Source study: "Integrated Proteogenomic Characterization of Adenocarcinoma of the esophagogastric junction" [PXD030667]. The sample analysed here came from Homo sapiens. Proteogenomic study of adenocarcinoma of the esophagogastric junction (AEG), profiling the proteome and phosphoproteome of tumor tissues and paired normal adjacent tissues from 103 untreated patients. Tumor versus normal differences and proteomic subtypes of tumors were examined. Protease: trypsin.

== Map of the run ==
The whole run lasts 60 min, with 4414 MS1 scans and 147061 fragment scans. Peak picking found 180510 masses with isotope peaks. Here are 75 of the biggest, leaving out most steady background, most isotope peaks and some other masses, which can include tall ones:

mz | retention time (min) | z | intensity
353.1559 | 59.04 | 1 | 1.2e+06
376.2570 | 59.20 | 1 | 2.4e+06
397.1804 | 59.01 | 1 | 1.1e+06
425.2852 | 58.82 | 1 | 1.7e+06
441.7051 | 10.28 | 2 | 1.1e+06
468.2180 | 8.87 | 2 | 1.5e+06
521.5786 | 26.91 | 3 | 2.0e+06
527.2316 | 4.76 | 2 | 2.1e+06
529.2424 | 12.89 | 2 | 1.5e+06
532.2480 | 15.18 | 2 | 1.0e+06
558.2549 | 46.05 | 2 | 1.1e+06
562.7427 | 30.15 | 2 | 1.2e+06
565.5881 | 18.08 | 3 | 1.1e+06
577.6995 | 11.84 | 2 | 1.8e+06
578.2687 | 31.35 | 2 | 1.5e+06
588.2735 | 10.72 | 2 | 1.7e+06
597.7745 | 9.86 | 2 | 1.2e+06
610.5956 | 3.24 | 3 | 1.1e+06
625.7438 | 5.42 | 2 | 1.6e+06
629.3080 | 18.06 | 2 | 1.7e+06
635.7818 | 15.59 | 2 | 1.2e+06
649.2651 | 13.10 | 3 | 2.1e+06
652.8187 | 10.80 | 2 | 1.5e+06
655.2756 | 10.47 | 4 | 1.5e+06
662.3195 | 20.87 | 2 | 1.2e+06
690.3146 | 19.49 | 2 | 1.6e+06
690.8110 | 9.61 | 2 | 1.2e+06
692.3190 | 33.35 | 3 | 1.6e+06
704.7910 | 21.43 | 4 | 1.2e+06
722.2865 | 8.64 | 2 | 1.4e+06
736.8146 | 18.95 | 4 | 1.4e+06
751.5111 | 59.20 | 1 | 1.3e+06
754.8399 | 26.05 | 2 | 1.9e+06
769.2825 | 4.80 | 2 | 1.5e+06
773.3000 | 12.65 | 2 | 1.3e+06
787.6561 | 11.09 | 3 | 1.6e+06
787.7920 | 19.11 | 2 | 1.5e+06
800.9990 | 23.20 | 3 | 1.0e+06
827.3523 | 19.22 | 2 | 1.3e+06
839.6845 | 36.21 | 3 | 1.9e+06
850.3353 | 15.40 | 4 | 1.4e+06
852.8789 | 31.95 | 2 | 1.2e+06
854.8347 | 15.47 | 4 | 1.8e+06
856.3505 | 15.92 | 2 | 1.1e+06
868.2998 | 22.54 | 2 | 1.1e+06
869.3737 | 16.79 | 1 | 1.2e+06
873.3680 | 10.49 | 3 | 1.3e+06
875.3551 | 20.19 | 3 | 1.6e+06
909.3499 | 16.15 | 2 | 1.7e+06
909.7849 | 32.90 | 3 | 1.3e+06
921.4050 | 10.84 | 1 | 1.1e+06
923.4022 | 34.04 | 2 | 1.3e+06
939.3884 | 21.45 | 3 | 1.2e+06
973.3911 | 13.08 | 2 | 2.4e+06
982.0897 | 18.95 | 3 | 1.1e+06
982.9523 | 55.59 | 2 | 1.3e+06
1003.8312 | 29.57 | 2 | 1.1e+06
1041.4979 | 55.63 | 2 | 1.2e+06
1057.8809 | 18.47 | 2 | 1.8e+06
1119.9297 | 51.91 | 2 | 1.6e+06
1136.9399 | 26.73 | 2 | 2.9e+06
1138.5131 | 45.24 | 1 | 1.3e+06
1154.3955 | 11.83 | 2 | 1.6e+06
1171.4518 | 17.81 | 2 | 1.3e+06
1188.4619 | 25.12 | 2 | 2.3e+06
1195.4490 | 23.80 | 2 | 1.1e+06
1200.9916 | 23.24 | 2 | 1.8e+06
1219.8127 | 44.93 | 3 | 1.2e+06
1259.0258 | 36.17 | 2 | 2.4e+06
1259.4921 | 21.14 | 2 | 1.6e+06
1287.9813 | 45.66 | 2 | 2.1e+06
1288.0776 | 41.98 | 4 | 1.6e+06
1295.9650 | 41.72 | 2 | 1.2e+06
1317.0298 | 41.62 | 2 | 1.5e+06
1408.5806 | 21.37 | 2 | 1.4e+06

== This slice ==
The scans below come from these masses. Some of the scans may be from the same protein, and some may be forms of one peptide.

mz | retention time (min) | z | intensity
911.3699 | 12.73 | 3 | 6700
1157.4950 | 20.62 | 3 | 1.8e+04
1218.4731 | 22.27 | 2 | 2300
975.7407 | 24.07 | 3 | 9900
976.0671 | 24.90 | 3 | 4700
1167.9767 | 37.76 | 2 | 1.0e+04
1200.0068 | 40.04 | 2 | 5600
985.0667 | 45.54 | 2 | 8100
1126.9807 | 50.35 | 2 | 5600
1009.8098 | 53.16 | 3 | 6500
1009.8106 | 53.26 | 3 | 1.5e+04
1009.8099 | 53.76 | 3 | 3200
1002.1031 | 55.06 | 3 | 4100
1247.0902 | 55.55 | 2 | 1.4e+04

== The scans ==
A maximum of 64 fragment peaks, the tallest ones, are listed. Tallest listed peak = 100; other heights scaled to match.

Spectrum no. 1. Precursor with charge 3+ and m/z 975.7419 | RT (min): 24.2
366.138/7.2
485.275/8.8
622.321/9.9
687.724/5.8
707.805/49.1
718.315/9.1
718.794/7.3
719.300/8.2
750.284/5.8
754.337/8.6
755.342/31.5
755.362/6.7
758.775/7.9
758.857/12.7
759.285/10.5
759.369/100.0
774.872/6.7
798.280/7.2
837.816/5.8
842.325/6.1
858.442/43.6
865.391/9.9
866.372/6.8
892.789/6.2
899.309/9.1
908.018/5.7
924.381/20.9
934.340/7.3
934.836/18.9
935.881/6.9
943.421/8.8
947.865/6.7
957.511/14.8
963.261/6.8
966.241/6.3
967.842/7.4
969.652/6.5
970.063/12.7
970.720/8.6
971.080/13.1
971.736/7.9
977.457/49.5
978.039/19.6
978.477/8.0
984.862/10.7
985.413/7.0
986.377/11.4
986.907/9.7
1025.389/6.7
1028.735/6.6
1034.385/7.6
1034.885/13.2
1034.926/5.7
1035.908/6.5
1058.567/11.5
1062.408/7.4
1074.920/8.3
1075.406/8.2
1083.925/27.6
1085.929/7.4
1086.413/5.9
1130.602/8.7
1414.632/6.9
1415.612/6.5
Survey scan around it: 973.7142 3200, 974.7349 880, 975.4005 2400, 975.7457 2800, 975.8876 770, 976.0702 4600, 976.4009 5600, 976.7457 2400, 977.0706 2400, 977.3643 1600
Plausible peptides:
1. S(+79.97)PS(+79.97)PGPNHTSNSSNASNATVVPQNSSAR | very low
2. S(+79.97)PSPGPNHTSNSS(+79.97)NASNATVVPQNSSAR | very low
3. S(+79.97)PSPGPNHTS(+79.97)NSSNASNATVVPQNSSAR | very low
The doubt is over which residue is modified.
Source protein: WW domain-containing adapter protein with coiled-coil (WAC, Q9BTA9), if the peptide is right
Assignments (first sequence): y12^2 622.321, y7 759.369, b15^2 798.280, y8 858.442, b18^2 934.340, b19-H3PO4^2 935.881, y9 957.511, precursor-NH3^3 970.063, b19^2 984.862, b20-H3PO4^2 985.413, b20-H2O^2 1025.389, b20^2 1034.385, b20^2 M+1 1034.885, b21-H3PO4^2 1034.926, y10 1058.567, b21-H2O^2 1074.920, b21-NH3^2 1075.406, b21^2 1083.925

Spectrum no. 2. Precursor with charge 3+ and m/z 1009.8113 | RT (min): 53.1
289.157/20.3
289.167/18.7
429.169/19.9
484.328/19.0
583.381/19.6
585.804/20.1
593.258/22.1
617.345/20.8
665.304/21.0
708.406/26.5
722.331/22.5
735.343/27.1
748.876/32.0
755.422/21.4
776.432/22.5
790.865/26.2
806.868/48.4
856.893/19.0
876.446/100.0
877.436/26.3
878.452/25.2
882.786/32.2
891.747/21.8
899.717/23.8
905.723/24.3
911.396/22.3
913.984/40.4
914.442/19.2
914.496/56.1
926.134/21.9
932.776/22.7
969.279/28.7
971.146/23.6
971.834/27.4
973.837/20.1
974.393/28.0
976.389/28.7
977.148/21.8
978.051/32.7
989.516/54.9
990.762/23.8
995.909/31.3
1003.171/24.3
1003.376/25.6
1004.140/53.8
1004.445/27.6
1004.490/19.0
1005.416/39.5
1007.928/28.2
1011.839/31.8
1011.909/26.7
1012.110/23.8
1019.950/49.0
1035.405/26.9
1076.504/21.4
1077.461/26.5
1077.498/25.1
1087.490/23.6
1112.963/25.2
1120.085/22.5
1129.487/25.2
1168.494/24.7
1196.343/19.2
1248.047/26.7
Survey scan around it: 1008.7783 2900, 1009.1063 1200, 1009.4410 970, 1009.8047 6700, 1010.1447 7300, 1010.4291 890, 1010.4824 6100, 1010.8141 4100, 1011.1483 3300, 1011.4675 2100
Plausible peptides: no confident match

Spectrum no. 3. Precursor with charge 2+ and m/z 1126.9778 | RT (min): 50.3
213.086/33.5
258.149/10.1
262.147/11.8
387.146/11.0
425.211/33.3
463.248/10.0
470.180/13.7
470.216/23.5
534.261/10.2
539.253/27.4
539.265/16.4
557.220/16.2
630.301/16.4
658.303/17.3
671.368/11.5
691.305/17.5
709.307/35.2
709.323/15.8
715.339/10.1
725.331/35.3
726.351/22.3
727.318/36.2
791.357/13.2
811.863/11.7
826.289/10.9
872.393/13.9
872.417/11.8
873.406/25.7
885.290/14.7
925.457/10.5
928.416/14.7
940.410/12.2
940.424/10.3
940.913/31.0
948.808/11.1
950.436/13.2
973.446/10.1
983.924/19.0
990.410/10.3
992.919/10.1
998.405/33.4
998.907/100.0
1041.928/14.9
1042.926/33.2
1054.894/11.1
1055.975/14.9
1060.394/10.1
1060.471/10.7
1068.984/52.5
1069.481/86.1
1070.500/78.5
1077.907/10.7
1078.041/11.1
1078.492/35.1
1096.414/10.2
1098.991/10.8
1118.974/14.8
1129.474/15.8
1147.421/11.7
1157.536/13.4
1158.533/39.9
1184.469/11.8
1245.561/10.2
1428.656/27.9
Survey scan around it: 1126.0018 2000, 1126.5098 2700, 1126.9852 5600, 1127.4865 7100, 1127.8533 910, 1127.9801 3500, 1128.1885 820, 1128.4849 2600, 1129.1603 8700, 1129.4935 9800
Plausible peptides:
1. LGSPDSTS(+79.97)PSSSPTFWNYSR | high
Source protein: Transmembrane protein 209 (TMEM209, Q96SK2)
Assignments: b3 258.149, y2 262.147, int(SPDS) 387.146, y3 425.211, b5 470.216, y4 539.253, b7 658.303, y5 725.331, b8-H3PO4 727.318, y6 872.393, y7 973.446, y18-H3PO4^2 992.919, y17^2 998.405, y18^2 1041.928, y8 1070.500, b11 1096.414, y9 1157.536, y12 1428.656

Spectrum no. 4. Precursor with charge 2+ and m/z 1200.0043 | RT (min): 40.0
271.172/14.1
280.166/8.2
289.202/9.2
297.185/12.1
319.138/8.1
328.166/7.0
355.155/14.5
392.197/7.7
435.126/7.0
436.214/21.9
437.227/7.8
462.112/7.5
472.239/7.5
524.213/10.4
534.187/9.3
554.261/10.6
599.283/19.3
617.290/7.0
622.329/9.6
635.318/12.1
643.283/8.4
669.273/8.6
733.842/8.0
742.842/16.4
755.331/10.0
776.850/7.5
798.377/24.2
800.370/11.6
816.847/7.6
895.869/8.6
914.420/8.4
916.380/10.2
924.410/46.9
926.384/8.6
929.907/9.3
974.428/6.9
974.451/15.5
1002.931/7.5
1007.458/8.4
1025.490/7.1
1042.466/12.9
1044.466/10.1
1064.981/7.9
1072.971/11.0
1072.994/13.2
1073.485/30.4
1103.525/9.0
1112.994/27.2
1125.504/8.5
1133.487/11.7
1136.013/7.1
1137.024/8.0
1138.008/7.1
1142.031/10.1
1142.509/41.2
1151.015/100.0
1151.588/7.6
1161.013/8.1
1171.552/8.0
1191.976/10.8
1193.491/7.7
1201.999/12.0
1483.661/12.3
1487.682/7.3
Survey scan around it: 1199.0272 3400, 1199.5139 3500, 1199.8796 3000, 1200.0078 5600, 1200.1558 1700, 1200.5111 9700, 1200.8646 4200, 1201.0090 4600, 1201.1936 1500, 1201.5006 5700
Plausible peptides:
1. SS(+79.97)PTVYNSPTDKEDYMTDLR | moderate
2. S(+79.97)SPTVYNSPTDKEDYMTDLR | very low
The doubt is over which residue is modified.
Source protein: Transmembrane protein 209 (TMEM209, Q96SK2)
Assignments (first sequence): y2-NH3 271.172, b4-H3PO4 355.155, b4-H2O 435.126, b5-H2O 534.187, b6-H3PO4 617.290, y5 635.318, y10^2 643.283, y12-NH3^2 733.842, y13-H2O^2 776.850, y6 798.377, y15^2 924.410, y8 1042.466, y18^2 1072.994, precursor-H3PO4^2 1151.015, y12 1483.661

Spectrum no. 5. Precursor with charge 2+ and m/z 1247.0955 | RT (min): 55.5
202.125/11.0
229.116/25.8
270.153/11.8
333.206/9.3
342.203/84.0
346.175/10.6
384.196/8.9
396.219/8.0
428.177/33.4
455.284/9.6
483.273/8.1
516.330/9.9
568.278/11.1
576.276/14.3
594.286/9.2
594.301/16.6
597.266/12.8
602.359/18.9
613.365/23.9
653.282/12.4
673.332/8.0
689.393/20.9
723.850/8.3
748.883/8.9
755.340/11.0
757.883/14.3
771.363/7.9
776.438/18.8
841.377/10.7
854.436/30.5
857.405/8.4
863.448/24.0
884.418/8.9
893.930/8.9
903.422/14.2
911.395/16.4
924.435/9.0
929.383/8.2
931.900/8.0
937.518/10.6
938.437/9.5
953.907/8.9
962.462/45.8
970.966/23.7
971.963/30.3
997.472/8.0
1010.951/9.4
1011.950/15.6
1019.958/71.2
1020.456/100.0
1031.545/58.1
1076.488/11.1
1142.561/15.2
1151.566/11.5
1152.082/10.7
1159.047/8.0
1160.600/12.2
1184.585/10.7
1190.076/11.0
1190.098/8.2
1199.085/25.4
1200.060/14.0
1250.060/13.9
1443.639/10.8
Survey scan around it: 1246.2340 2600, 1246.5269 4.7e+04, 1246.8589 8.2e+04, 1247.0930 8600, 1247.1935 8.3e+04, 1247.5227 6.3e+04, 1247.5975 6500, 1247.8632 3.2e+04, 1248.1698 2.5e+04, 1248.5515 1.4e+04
Plausible peptides:
1. DLILPN(+0.98)GGT(+79.97)PAGTSSPASSSSLLNR | moderate
2. DLILPNGGTPAGTSS(+79.97)PASSSSLLNR at M+1 | very low
Source protein: Sorting nexin-30 (SNX30, Q5VWJ9)
Assignments (first sequence): b2 229.116, b3 342.203, b4 455.284, y12-H2O^2 594.301, y5 602.359, y14-H2O^2 673.332, y6 689.393, y16-NH3^2 757.883, y7 776.438, y8 863.448, y21-H3PO4^2 970.966, y21-H2O^2 1010.951, y21^2 1019.958, y21^2 M+1 1020.456, y10 1031.545, y22^2 1076.488

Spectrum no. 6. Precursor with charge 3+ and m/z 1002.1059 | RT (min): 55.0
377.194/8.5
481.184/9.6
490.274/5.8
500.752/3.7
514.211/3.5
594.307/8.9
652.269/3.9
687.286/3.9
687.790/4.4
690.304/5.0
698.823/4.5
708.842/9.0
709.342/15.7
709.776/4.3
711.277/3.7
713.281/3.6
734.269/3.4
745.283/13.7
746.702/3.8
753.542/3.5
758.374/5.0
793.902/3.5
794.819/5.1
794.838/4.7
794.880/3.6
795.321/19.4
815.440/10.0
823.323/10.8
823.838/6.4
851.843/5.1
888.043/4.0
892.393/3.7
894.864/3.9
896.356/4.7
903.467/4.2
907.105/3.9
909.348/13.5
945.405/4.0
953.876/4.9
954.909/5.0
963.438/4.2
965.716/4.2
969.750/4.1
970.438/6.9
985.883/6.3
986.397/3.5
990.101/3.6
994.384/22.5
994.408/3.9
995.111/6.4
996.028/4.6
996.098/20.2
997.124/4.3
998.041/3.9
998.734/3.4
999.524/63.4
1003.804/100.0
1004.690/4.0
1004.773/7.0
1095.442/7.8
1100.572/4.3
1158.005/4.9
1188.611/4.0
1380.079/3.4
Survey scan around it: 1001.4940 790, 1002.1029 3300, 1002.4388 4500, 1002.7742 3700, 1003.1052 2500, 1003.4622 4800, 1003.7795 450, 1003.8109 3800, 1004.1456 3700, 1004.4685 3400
Plausible peptides:
1. DMPHPLAGS(+79.97)SSEEAVGGDSTPSPDLLMAR | very low
2. DMPHPLAGSSS(+79.97)EEAVGGDSTPSPDLLMAR | very low
3. DMPHPLAGSS(+79.97)SEEAVGGDSTPSPDLLMAR | very low
The doubt is over which residue is modified.
Source protein: Sorting nexin-30 (SNX30, Q5VWJ9)
Assignments (first sequence): y3 377.194, b4 481.184, y4 490.274, y11^2 594.307, y14^2 708.842, b13^2 709.776, b14^2 745.283, y15^2 758.374, y16^2 793.902, b15^2 794.819, y7 815.440, b16^2 823.323, b17^2 851.843, b18^2 909.348, b20-H2O^2 994.384, precursor-H2O^3 996.098, y9 999.524, b22^2 1095.442, y10 1100.572, b27^2 1380.079

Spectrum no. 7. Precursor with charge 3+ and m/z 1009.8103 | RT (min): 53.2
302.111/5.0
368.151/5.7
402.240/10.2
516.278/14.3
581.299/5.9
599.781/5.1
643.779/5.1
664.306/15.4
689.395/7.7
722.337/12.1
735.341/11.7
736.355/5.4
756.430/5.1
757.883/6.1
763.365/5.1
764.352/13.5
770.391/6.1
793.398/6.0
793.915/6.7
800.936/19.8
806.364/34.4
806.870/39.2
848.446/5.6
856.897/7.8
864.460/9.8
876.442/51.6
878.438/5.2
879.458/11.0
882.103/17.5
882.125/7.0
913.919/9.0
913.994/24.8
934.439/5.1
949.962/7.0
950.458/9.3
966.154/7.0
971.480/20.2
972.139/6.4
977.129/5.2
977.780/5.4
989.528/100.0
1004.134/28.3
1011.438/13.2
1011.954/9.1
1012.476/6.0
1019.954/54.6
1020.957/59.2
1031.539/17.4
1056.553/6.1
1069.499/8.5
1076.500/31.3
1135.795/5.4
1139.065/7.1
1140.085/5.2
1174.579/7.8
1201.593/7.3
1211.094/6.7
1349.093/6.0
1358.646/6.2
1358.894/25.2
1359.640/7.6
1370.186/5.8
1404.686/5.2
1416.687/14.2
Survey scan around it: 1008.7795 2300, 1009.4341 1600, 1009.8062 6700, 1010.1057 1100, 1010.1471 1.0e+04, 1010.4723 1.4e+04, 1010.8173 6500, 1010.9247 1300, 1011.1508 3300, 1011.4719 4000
Plausible peptides:
1. SFGDKDLILPN(+0.98)GGTPAGTSS(+79.97)PASSSSLLNR | high
Source protein: Sorting nexin-30 (SNX30, Q5VWJ9)
Assignments: y3 402.240, y10^2 516.278, y11^2 599.781, y6 689.395, y14^2 722.337, b7 763.365, y16^2 806.364, y16^2 M+1 806.870, a8 848.446, y17^2 856.897, b8 876.442, y19^2 913.919, b20-H3PO4^2 949.962, b20-H3PO4^2 M+1 950.458, b9 989.528, precursor-NH3^3 1004.134, y21-NH3^2 1011.438, y21^2 1019.954, y10 1031.539, y22^2 1076.500, b11 1201.593, y27-H2O^2 1359.640, b14 1416.687

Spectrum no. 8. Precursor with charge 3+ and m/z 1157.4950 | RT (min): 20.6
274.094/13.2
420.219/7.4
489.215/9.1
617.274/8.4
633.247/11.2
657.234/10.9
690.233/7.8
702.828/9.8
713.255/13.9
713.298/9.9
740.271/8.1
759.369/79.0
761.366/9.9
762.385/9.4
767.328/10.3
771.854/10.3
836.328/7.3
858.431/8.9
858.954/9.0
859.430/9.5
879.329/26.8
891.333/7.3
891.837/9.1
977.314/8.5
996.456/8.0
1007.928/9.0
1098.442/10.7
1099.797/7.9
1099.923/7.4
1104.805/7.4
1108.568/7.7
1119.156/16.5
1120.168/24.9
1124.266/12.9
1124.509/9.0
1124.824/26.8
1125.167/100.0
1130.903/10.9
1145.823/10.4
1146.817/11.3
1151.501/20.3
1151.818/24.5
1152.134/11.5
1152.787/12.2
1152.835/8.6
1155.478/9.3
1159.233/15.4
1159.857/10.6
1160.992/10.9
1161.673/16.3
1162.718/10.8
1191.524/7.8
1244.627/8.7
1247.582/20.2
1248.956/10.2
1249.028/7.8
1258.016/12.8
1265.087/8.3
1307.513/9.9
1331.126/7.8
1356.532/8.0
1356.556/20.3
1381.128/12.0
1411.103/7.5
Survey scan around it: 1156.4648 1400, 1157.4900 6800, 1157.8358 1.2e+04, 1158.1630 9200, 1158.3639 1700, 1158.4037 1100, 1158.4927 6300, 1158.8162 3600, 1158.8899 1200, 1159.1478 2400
Plausible peptides:
1. SSSQRS(+79.97)PS(+79.97)PGPNHTSNSSNASNATVVPQNSSAR | very low
2. S(+79.97)SSQRSPS(+79.97)PGPNHTSNSSNASNATVVPQNSSAR | very low
3. SS(+79.97)SQRSPS(+79.97)PGPNHTSNSSNASNATVVPQNSSAR | very low
4. SSS(+79.97)QRSPS(+79.97)PGPNHTSNSSNASNATVVPQNSSAR | very low
The doubt is over which residue is modified.
Source protein: WW domain-containing adapter protein with coiled-coil (WAC, Q9BTA9), if the peptide is right
Assignments (first sequence): y4 420.219, b6 713.255, b13^2 740.271, y7 759.369, y8 858.431, y8 M+1 859.430, b8-H3PO4 879.329, b16^2 891.333, b16^2 M+1 891.837, b8 977.314, y20^2 996.456, precursor-H3PO4^3 1124.824, precursor-H3PO4^3 M+1 1125.167, precursor-H2O^3 1151.501, precursor-NH3^3 1151.818, y25^2 1247.582, b24-NH3^2 1248.956, b25-H3PO4^2 1258.016, b26^2 1356.556

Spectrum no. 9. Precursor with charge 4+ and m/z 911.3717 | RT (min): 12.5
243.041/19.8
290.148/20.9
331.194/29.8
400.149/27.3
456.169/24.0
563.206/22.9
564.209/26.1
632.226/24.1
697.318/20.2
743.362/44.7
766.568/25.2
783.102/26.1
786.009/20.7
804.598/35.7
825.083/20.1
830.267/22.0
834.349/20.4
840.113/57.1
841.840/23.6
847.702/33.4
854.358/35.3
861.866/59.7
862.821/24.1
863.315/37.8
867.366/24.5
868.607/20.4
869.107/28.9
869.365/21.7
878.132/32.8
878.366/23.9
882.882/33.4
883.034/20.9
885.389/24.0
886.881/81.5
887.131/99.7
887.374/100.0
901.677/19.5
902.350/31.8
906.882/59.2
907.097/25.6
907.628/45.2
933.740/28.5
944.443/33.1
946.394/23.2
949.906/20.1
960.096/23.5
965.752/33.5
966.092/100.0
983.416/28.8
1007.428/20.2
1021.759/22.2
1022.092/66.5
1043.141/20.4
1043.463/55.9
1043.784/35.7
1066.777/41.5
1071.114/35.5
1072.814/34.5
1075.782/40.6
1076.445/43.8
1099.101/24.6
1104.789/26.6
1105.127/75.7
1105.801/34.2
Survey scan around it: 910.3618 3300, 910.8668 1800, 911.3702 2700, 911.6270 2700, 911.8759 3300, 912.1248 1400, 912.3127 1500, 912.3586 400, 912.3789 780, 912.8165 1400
Plausible peptides:
1. DGGTSYS(+79.97)PQENSHNHSALHSSNSHSSNPSNNPSK | very low
2. DGGTS(+79.97)YSPQENSHNHSALHSSNSHSSNPSNNPSK | very low
3. DGGTSYSPQENS(+79.97)HNHSALHSSNSHSSNPSNNPSK | very low
4. DGGTSYSPQENSHNHS(+79.97)ALHSSNSHSSNPSNNPSK | very low
The doubt is over which residue is modified.
Source protein: WW domain-containing adapter protein with coiled-coil (WAC, Q9BTA9), if the peptide is right
Assignments (first sequence): y3 331.194, b5-H2O 400.149, b6-H2O 563.206, y7 743.362, y24^3 847.702, precursor-H3PO4^4 886.881, precursor-H3PO4^4 M+1 887.131, precursor-H2O^4 906.882, y9 944.443, y27^3 965.752, y27^3 M+1 966.092, b30^3 1066.777, y29^3 1075.782, b31^3 1104.789, b31^3 M+1 1105.127

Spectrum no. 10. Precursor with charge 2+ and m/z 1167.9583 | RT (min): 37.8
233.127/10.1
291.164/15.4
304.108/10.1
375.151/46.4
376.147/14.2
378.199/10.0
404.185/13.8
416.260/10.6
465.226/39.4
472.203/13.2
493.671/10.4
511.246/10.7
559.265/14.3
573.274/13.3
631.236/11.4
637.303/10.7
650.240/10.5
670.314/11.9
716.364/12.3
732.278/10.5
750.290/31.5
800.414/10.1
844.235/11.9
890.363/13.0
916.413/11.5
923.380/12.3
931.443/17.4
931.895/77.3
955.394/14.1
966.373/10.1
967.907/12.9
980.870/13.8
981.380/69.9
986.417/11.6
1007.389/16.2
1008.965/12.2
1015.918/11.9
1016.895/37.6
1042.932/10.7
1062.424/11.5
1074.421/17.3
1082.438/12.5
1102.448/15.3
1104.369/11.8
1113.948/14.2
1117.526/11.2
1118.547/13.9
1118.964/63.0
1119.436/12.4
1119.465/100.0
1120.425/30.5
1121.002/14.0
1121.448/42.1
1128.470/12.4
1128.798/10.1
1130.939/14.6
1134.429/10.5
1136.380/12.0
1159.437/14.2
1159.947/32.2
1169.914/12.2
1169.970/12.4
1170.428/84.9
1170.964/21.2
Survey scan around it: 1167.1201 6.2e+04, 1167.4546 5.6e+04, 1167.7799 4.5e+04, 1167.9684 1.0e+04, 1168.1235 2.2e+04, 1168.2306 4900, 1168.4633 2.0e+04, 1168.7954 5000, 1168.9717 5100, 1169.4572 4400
Plausible peptides:
1. TSDAPYDS(+79.97)ADDWSEHISSSGK | very high
Source protein: WW domain-containing adapter protein with coiled-coil (WAC, Q9BTA9)
Assignments: y3 291.164, b3 304.108, b4 375.151, int(PYD) 376.147, y4 378.199, y5 465.226, b5 472.203, y10^2 559.265, b7-H2O 732.278, b7 750.290, b9-H3PO4 890.363, y9 931.443, y17-H3PO4^2 931.895, y17^2 980.870, y18-H2O^2 1007.389, y10 1117.526, precursor-H3PO4^2 1118.964, precursor-H3PO4^2 M+1 1119.465, b11-H3PO4 1120.425, precursor-NH3^2 1159.437, precursor-NH3^2 M+1 1159.947

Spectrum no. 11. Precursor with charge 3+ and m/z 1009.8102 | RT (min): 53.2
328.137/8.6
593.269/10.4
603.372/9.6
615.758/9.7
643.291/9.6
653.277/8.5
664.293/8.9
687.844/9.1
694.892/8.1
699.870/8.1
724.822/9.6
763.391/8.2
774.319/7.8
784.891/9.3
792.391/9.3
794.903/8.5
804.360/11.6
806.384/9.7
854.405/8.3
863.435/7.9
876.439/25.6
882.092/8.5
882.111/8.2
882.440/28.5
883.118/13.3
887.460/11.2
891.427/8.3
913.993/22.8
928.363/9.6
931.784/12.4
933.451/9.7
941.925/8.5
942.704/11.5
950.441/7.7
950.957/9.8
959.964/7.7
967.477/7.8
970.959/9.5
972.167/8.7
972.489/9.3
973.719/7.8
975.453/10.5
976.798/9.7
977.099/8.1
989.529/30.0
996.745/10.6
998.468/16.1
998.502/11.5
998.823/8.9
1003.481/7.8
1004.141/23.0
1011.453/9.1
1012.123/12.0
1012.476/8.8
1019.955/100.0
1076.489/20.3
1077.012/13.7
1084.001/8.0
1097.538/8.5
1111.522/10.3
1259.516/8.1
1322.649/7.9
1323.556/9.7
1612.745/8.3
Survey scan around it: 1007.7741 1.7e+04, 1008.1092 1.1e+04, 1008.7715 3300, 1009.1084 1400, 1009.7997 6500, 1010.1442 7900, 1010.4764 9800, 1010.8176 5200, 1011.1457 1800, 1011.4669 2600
Same precursor as scan 7 and at about the same time. A modification may sit on another residue here, which would move the fragments between the two sites. Shared peaks include that scan's b8, b9, y21^2 and y22^2.
Plausible peptides:
1. SFGDKDLILPN(+0.98)GGTPAGTSSPAS(+79.97)SSSLLNR | low
Source protein: Sorting nexin-30 (SNX30, Q5VWJ9), if the peptide is right
Assignments: y12^2 643.291, y16^2 806.384, b18-NH3^2 863.435, b8 876.439, y28^3 931.784, b20-NH3^2 950.441, y21-H3PO4^2 970.959, b9-NH3 972.489, b9 989.529, b21-H2O^2 998.502, precursor-NH3^3 1004.141, y21-NH3^2 1011.453, y21^2 1019.955, y22^2 1076.489, y10 1111.522

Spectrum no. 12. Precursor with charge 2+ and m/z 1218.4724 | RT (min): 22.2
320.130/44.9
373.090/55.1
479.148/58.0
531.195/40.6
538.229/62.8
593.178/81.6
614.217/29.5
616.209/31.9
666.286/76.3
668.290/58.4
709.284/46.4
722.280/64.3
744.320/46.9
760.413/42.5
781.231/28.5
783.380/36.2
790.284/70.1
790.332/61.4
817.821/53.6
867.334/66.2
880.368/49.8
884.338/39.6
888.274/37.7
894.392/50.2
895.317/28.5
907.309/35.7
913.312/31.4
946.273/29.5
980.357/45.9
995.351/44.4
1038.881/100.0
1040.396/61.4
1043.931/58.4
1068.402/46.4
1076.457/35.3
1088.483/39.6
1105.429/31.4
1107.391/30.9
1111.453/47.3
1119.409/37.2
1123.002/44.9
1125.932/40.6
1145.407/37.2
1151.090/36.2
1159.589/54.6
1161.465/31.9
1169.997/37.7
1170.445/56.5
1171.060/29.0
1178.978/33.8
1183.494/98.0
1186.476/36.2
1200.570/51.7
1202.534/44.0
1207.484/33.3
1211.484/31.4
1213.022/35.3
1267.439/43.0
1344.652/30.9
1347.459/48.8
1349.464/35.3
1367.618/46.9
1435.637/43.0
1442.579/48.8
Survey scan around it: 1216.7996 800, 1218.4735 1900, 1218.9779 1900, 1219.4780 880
Plausible peptides:
1. M(+15.99)GSDGESDQASATSSDEVQS(+79.97)PVR | high
Source protein: Cyclin-dependent kinase 16 (CDK16, Q00536)
Assignments: y4 538.229, b6 593.178, b7-CH4SO 616.209, y5 666.286, y7 894.392, y10 1183.494, y13 1442.579

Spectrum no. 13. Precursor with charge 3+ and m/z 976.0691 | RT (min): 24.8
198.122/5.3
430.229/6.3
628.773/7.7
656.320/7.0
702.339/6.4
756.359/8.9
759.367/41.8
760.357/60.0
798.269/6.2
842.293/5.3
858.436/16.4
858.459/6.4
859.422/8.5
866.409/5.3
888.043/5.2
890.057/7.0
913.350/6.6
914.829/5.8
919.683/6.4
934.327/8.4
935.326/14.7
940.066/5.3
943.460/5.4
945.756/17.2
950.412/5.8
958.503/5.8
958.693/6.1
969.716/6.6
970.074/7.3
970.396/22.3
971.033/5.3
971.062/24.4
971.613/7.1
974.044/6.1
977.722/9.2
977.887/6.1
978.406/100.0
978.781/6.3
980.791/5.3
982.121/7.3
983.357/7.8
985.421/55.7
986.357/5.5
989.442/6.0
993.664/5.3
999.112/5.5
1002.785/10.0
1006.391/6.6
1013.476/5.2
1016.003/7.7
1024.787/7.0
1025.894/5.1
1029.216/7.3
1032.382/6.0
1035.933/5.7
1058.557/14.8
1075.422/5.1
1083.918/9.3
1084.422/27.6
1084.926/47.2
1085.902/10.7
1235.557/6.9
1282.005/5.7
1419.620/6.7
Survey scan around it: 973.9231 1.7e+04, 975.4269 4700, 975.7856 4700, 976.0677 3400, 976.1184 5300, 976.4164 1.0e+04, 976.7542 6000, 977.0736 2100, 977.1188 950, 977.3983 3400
Plausible peptides:
1. S(+79.97)PS(+79.97)PGPNHTSNSSNASNATVVPQNSSAR at M+1 | very low
2. S(+79.97)PSPGPNHTS(+79.97)NSSNASNATVVPQNSSAR at M+1 | very low
3. S(+79.97)PSPGPNHTSNSS(+79.97)NASNATVVPQNSSAR at M+1 | very low
4. S(+79.97)PSPGPNHTSNS(+79.97)SNASNATVVPQNSSAR at M+1 | very low
The doubt is over which residue is modified.
Source protein: WW domain-containing adapter protein with coiled-coil (WAC, Q9BTA9), if the peptide is right
Assignments (first sequence): y7 759.367, b15^2 798.269, y8 858.436, b18^2 934.327, y10 1058.557, b21^2 1083.918, b21^2 M+1 1084.422, b21^2 M+2 1084.926

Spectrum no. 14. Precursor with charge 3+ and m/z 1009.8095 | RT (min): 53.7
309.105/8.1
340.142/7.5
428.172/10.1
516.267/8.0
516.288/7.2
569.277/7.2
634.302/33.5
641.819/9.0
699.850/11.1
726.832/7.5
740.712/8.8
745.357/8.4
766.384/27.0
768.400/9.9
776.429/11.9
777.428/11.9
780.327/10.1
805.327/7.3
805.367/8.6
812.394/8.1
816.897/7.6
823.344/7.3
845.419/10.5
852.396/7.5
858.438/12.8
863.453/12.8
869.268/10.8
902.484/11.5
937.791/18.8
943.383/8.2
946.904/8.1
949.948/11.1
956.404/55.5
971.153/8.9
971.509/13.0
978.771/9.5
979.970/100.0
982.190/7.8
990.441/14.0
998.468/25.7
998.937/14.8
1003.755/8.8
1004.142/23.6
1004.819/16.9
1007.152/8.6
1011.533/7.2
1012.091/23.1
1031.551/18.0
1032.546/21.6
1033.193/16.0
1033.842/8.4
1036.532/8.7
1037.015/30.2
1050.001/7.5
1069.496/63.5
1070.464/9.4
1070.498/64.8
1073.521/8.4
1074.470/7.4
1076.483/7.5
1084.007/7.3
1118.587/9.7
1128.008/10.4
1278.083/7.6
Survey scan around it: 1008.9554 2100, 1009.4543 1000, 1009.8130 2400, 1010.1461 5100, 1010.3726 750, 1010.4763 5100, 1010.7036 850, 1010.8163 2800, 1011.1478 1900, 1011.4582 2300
Plausible peptides:
1. S(+79.97)FGDKDLILPN(+0.98)GGTPAGTSSPASSSSLLNR | high
Source protein: Sorting nexin-30 (SNX30, Q5VWJ9)
Assignments: int(PN(+0.98)GGT) 428.172, b14-H3PO4^2 699.850, b7-H3PO4 745.357, y16^2 766.384, y7 776.429, y7 M+1 777.428, b17-H3PO4^2 812.394, y17^2 816.897, y18^2 845.419, b17-H2O^2 852.396, b8-H3PO4 858.438, y8 863.453, b19-NH3^2 946.904, b20-H3PO4^2 949.948, b8 956.404, b9-H3PO4 971.509, y21^2 979.970, b20-NH3^2 990.441, b21-H3PO4^2 998.468, b20^2 998.937, precursor-NH3^3 1004.142, y10 1031.551, y10 M+1 1032.546, y22^2 1036.532, b9 1069.496, b9 M+1 1070.498, b22-NH3^2 1074.470, y11 1118.587

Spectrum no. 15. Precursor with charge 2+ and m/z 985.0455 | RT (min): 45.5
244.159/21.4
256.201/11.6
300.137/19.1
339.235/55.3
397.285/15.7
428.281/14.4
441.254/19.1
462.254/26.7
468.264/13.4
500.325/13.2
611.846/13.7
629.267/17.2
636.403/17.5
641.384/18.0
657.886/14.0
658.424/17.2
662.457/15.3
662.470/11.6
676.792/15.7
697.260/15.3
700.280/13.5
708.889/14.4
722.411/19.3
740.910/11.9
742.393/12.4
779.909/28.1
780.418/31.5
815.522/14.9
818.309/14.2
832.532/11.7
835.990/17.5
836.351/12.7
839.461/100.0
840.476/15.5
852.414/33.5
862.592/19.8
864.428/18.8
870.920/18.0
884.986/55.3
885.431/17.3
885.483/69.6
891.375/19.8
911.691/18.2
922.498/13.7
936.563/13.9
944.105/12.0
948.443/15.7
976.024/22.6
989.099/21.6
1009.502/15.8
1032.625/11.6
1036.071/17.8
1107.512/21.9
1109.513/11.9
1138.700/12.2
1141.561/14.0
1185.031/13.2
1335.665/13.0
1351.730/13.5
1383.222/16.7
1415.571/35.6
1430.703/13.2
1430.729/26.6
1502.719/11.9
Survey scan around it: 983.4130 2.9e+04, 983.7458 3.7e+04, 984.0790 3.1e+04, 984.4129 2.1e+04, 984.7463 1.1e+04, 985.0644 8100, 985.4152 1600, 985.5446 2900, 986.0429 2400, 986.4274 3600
Plausible peptides: not identified

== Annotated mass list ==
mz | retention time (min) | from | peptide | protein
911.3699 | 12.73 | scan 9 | DGGTSYS(+79.97)PQENSHNHSALHSSNSHSSNPSNNPSK (only a guess) | WAC, if the peptide is right
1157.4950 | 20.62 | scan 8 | SSSQRS(+79.97)PS(+79.97)PGPNHTSNSSNASNATVVPQNSSAR (only a guess) | WAC, if the peptide is right
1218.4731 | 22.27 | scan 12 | M(+15.99)GSDGESDQASATSSDEVQS(+79.97)PVR | CDK16
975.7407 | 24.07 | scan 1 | S(+79.97)PS(+79.97)PGPNHTSNSSNASNATVVPQNSSAR (only a guess) | WAC, if the peptide is right
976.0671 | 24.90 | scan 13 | S(+79.97)PS(+79.97)PGPNHTSNSSNASNATVVPQNSSAR at M+1 (only a guess) | WAC, if the peptide is right
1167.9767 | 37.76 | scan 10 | TSDAPYDS(+79.97)ADDWSEHISSSGK | WAC
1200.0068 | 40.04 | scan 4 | SS(+79.97)PTVYNSPTDKEDYMTDLR (site uncertain) | TMEM209
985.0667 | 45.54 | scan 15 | unknown | -
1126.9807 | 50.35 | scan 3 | LGSPDSTS(+79.97)PSSSPTFWNYSR | TMEM209
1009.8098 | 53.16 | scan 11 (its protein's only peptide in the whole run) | SFGDKDLILPN(+0.98)GGTPAGTSSPAS(+79.97)SSSLLNR (uncertain) | SNX30, if the peptide is right (rests on one peptide)
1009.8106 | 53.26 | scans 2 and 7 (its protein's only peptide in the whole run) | SFGDKDLILPN(+0.98)GGTPAGTSS(+79.97)PASSSSLLNR | SNX30 (rests on one peptide)
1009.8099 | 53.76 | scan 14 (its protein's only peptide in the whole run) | S(+79.97)FGDKDLILPN(+0.98)GGTPAGTSSPASSSSLLNR | SNX30 (rests on one peptide)
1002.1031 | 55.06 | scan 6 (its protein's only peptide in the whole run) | DMPHPLAGS(+79.97)SSEEAVGGDSTPSPDLLMAR (site uncertain) | SNX30 (rests on one peptide)
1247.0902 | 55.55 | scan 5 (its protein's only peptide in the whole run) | DLILPN(+0.98)GGT(+79.97)PAGTSSPASSSSLLNR (modification uncertain) | SNX30 (rests on one peptide)

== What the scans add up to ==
- Scans 3 and 4: 2 peptides of Transmembrane protein 209 (TMEM209, Q96SK2). These scans cover residues 221-240 and 258-277 of its 561 residues.
- Scans 5, 6, 7 and 14: 3 peptides of Sorting nexin-30 (SNX30, Q5VWJ9). These scans cover residues 19-77 of its 437 residues. Scan 11 may belong here too.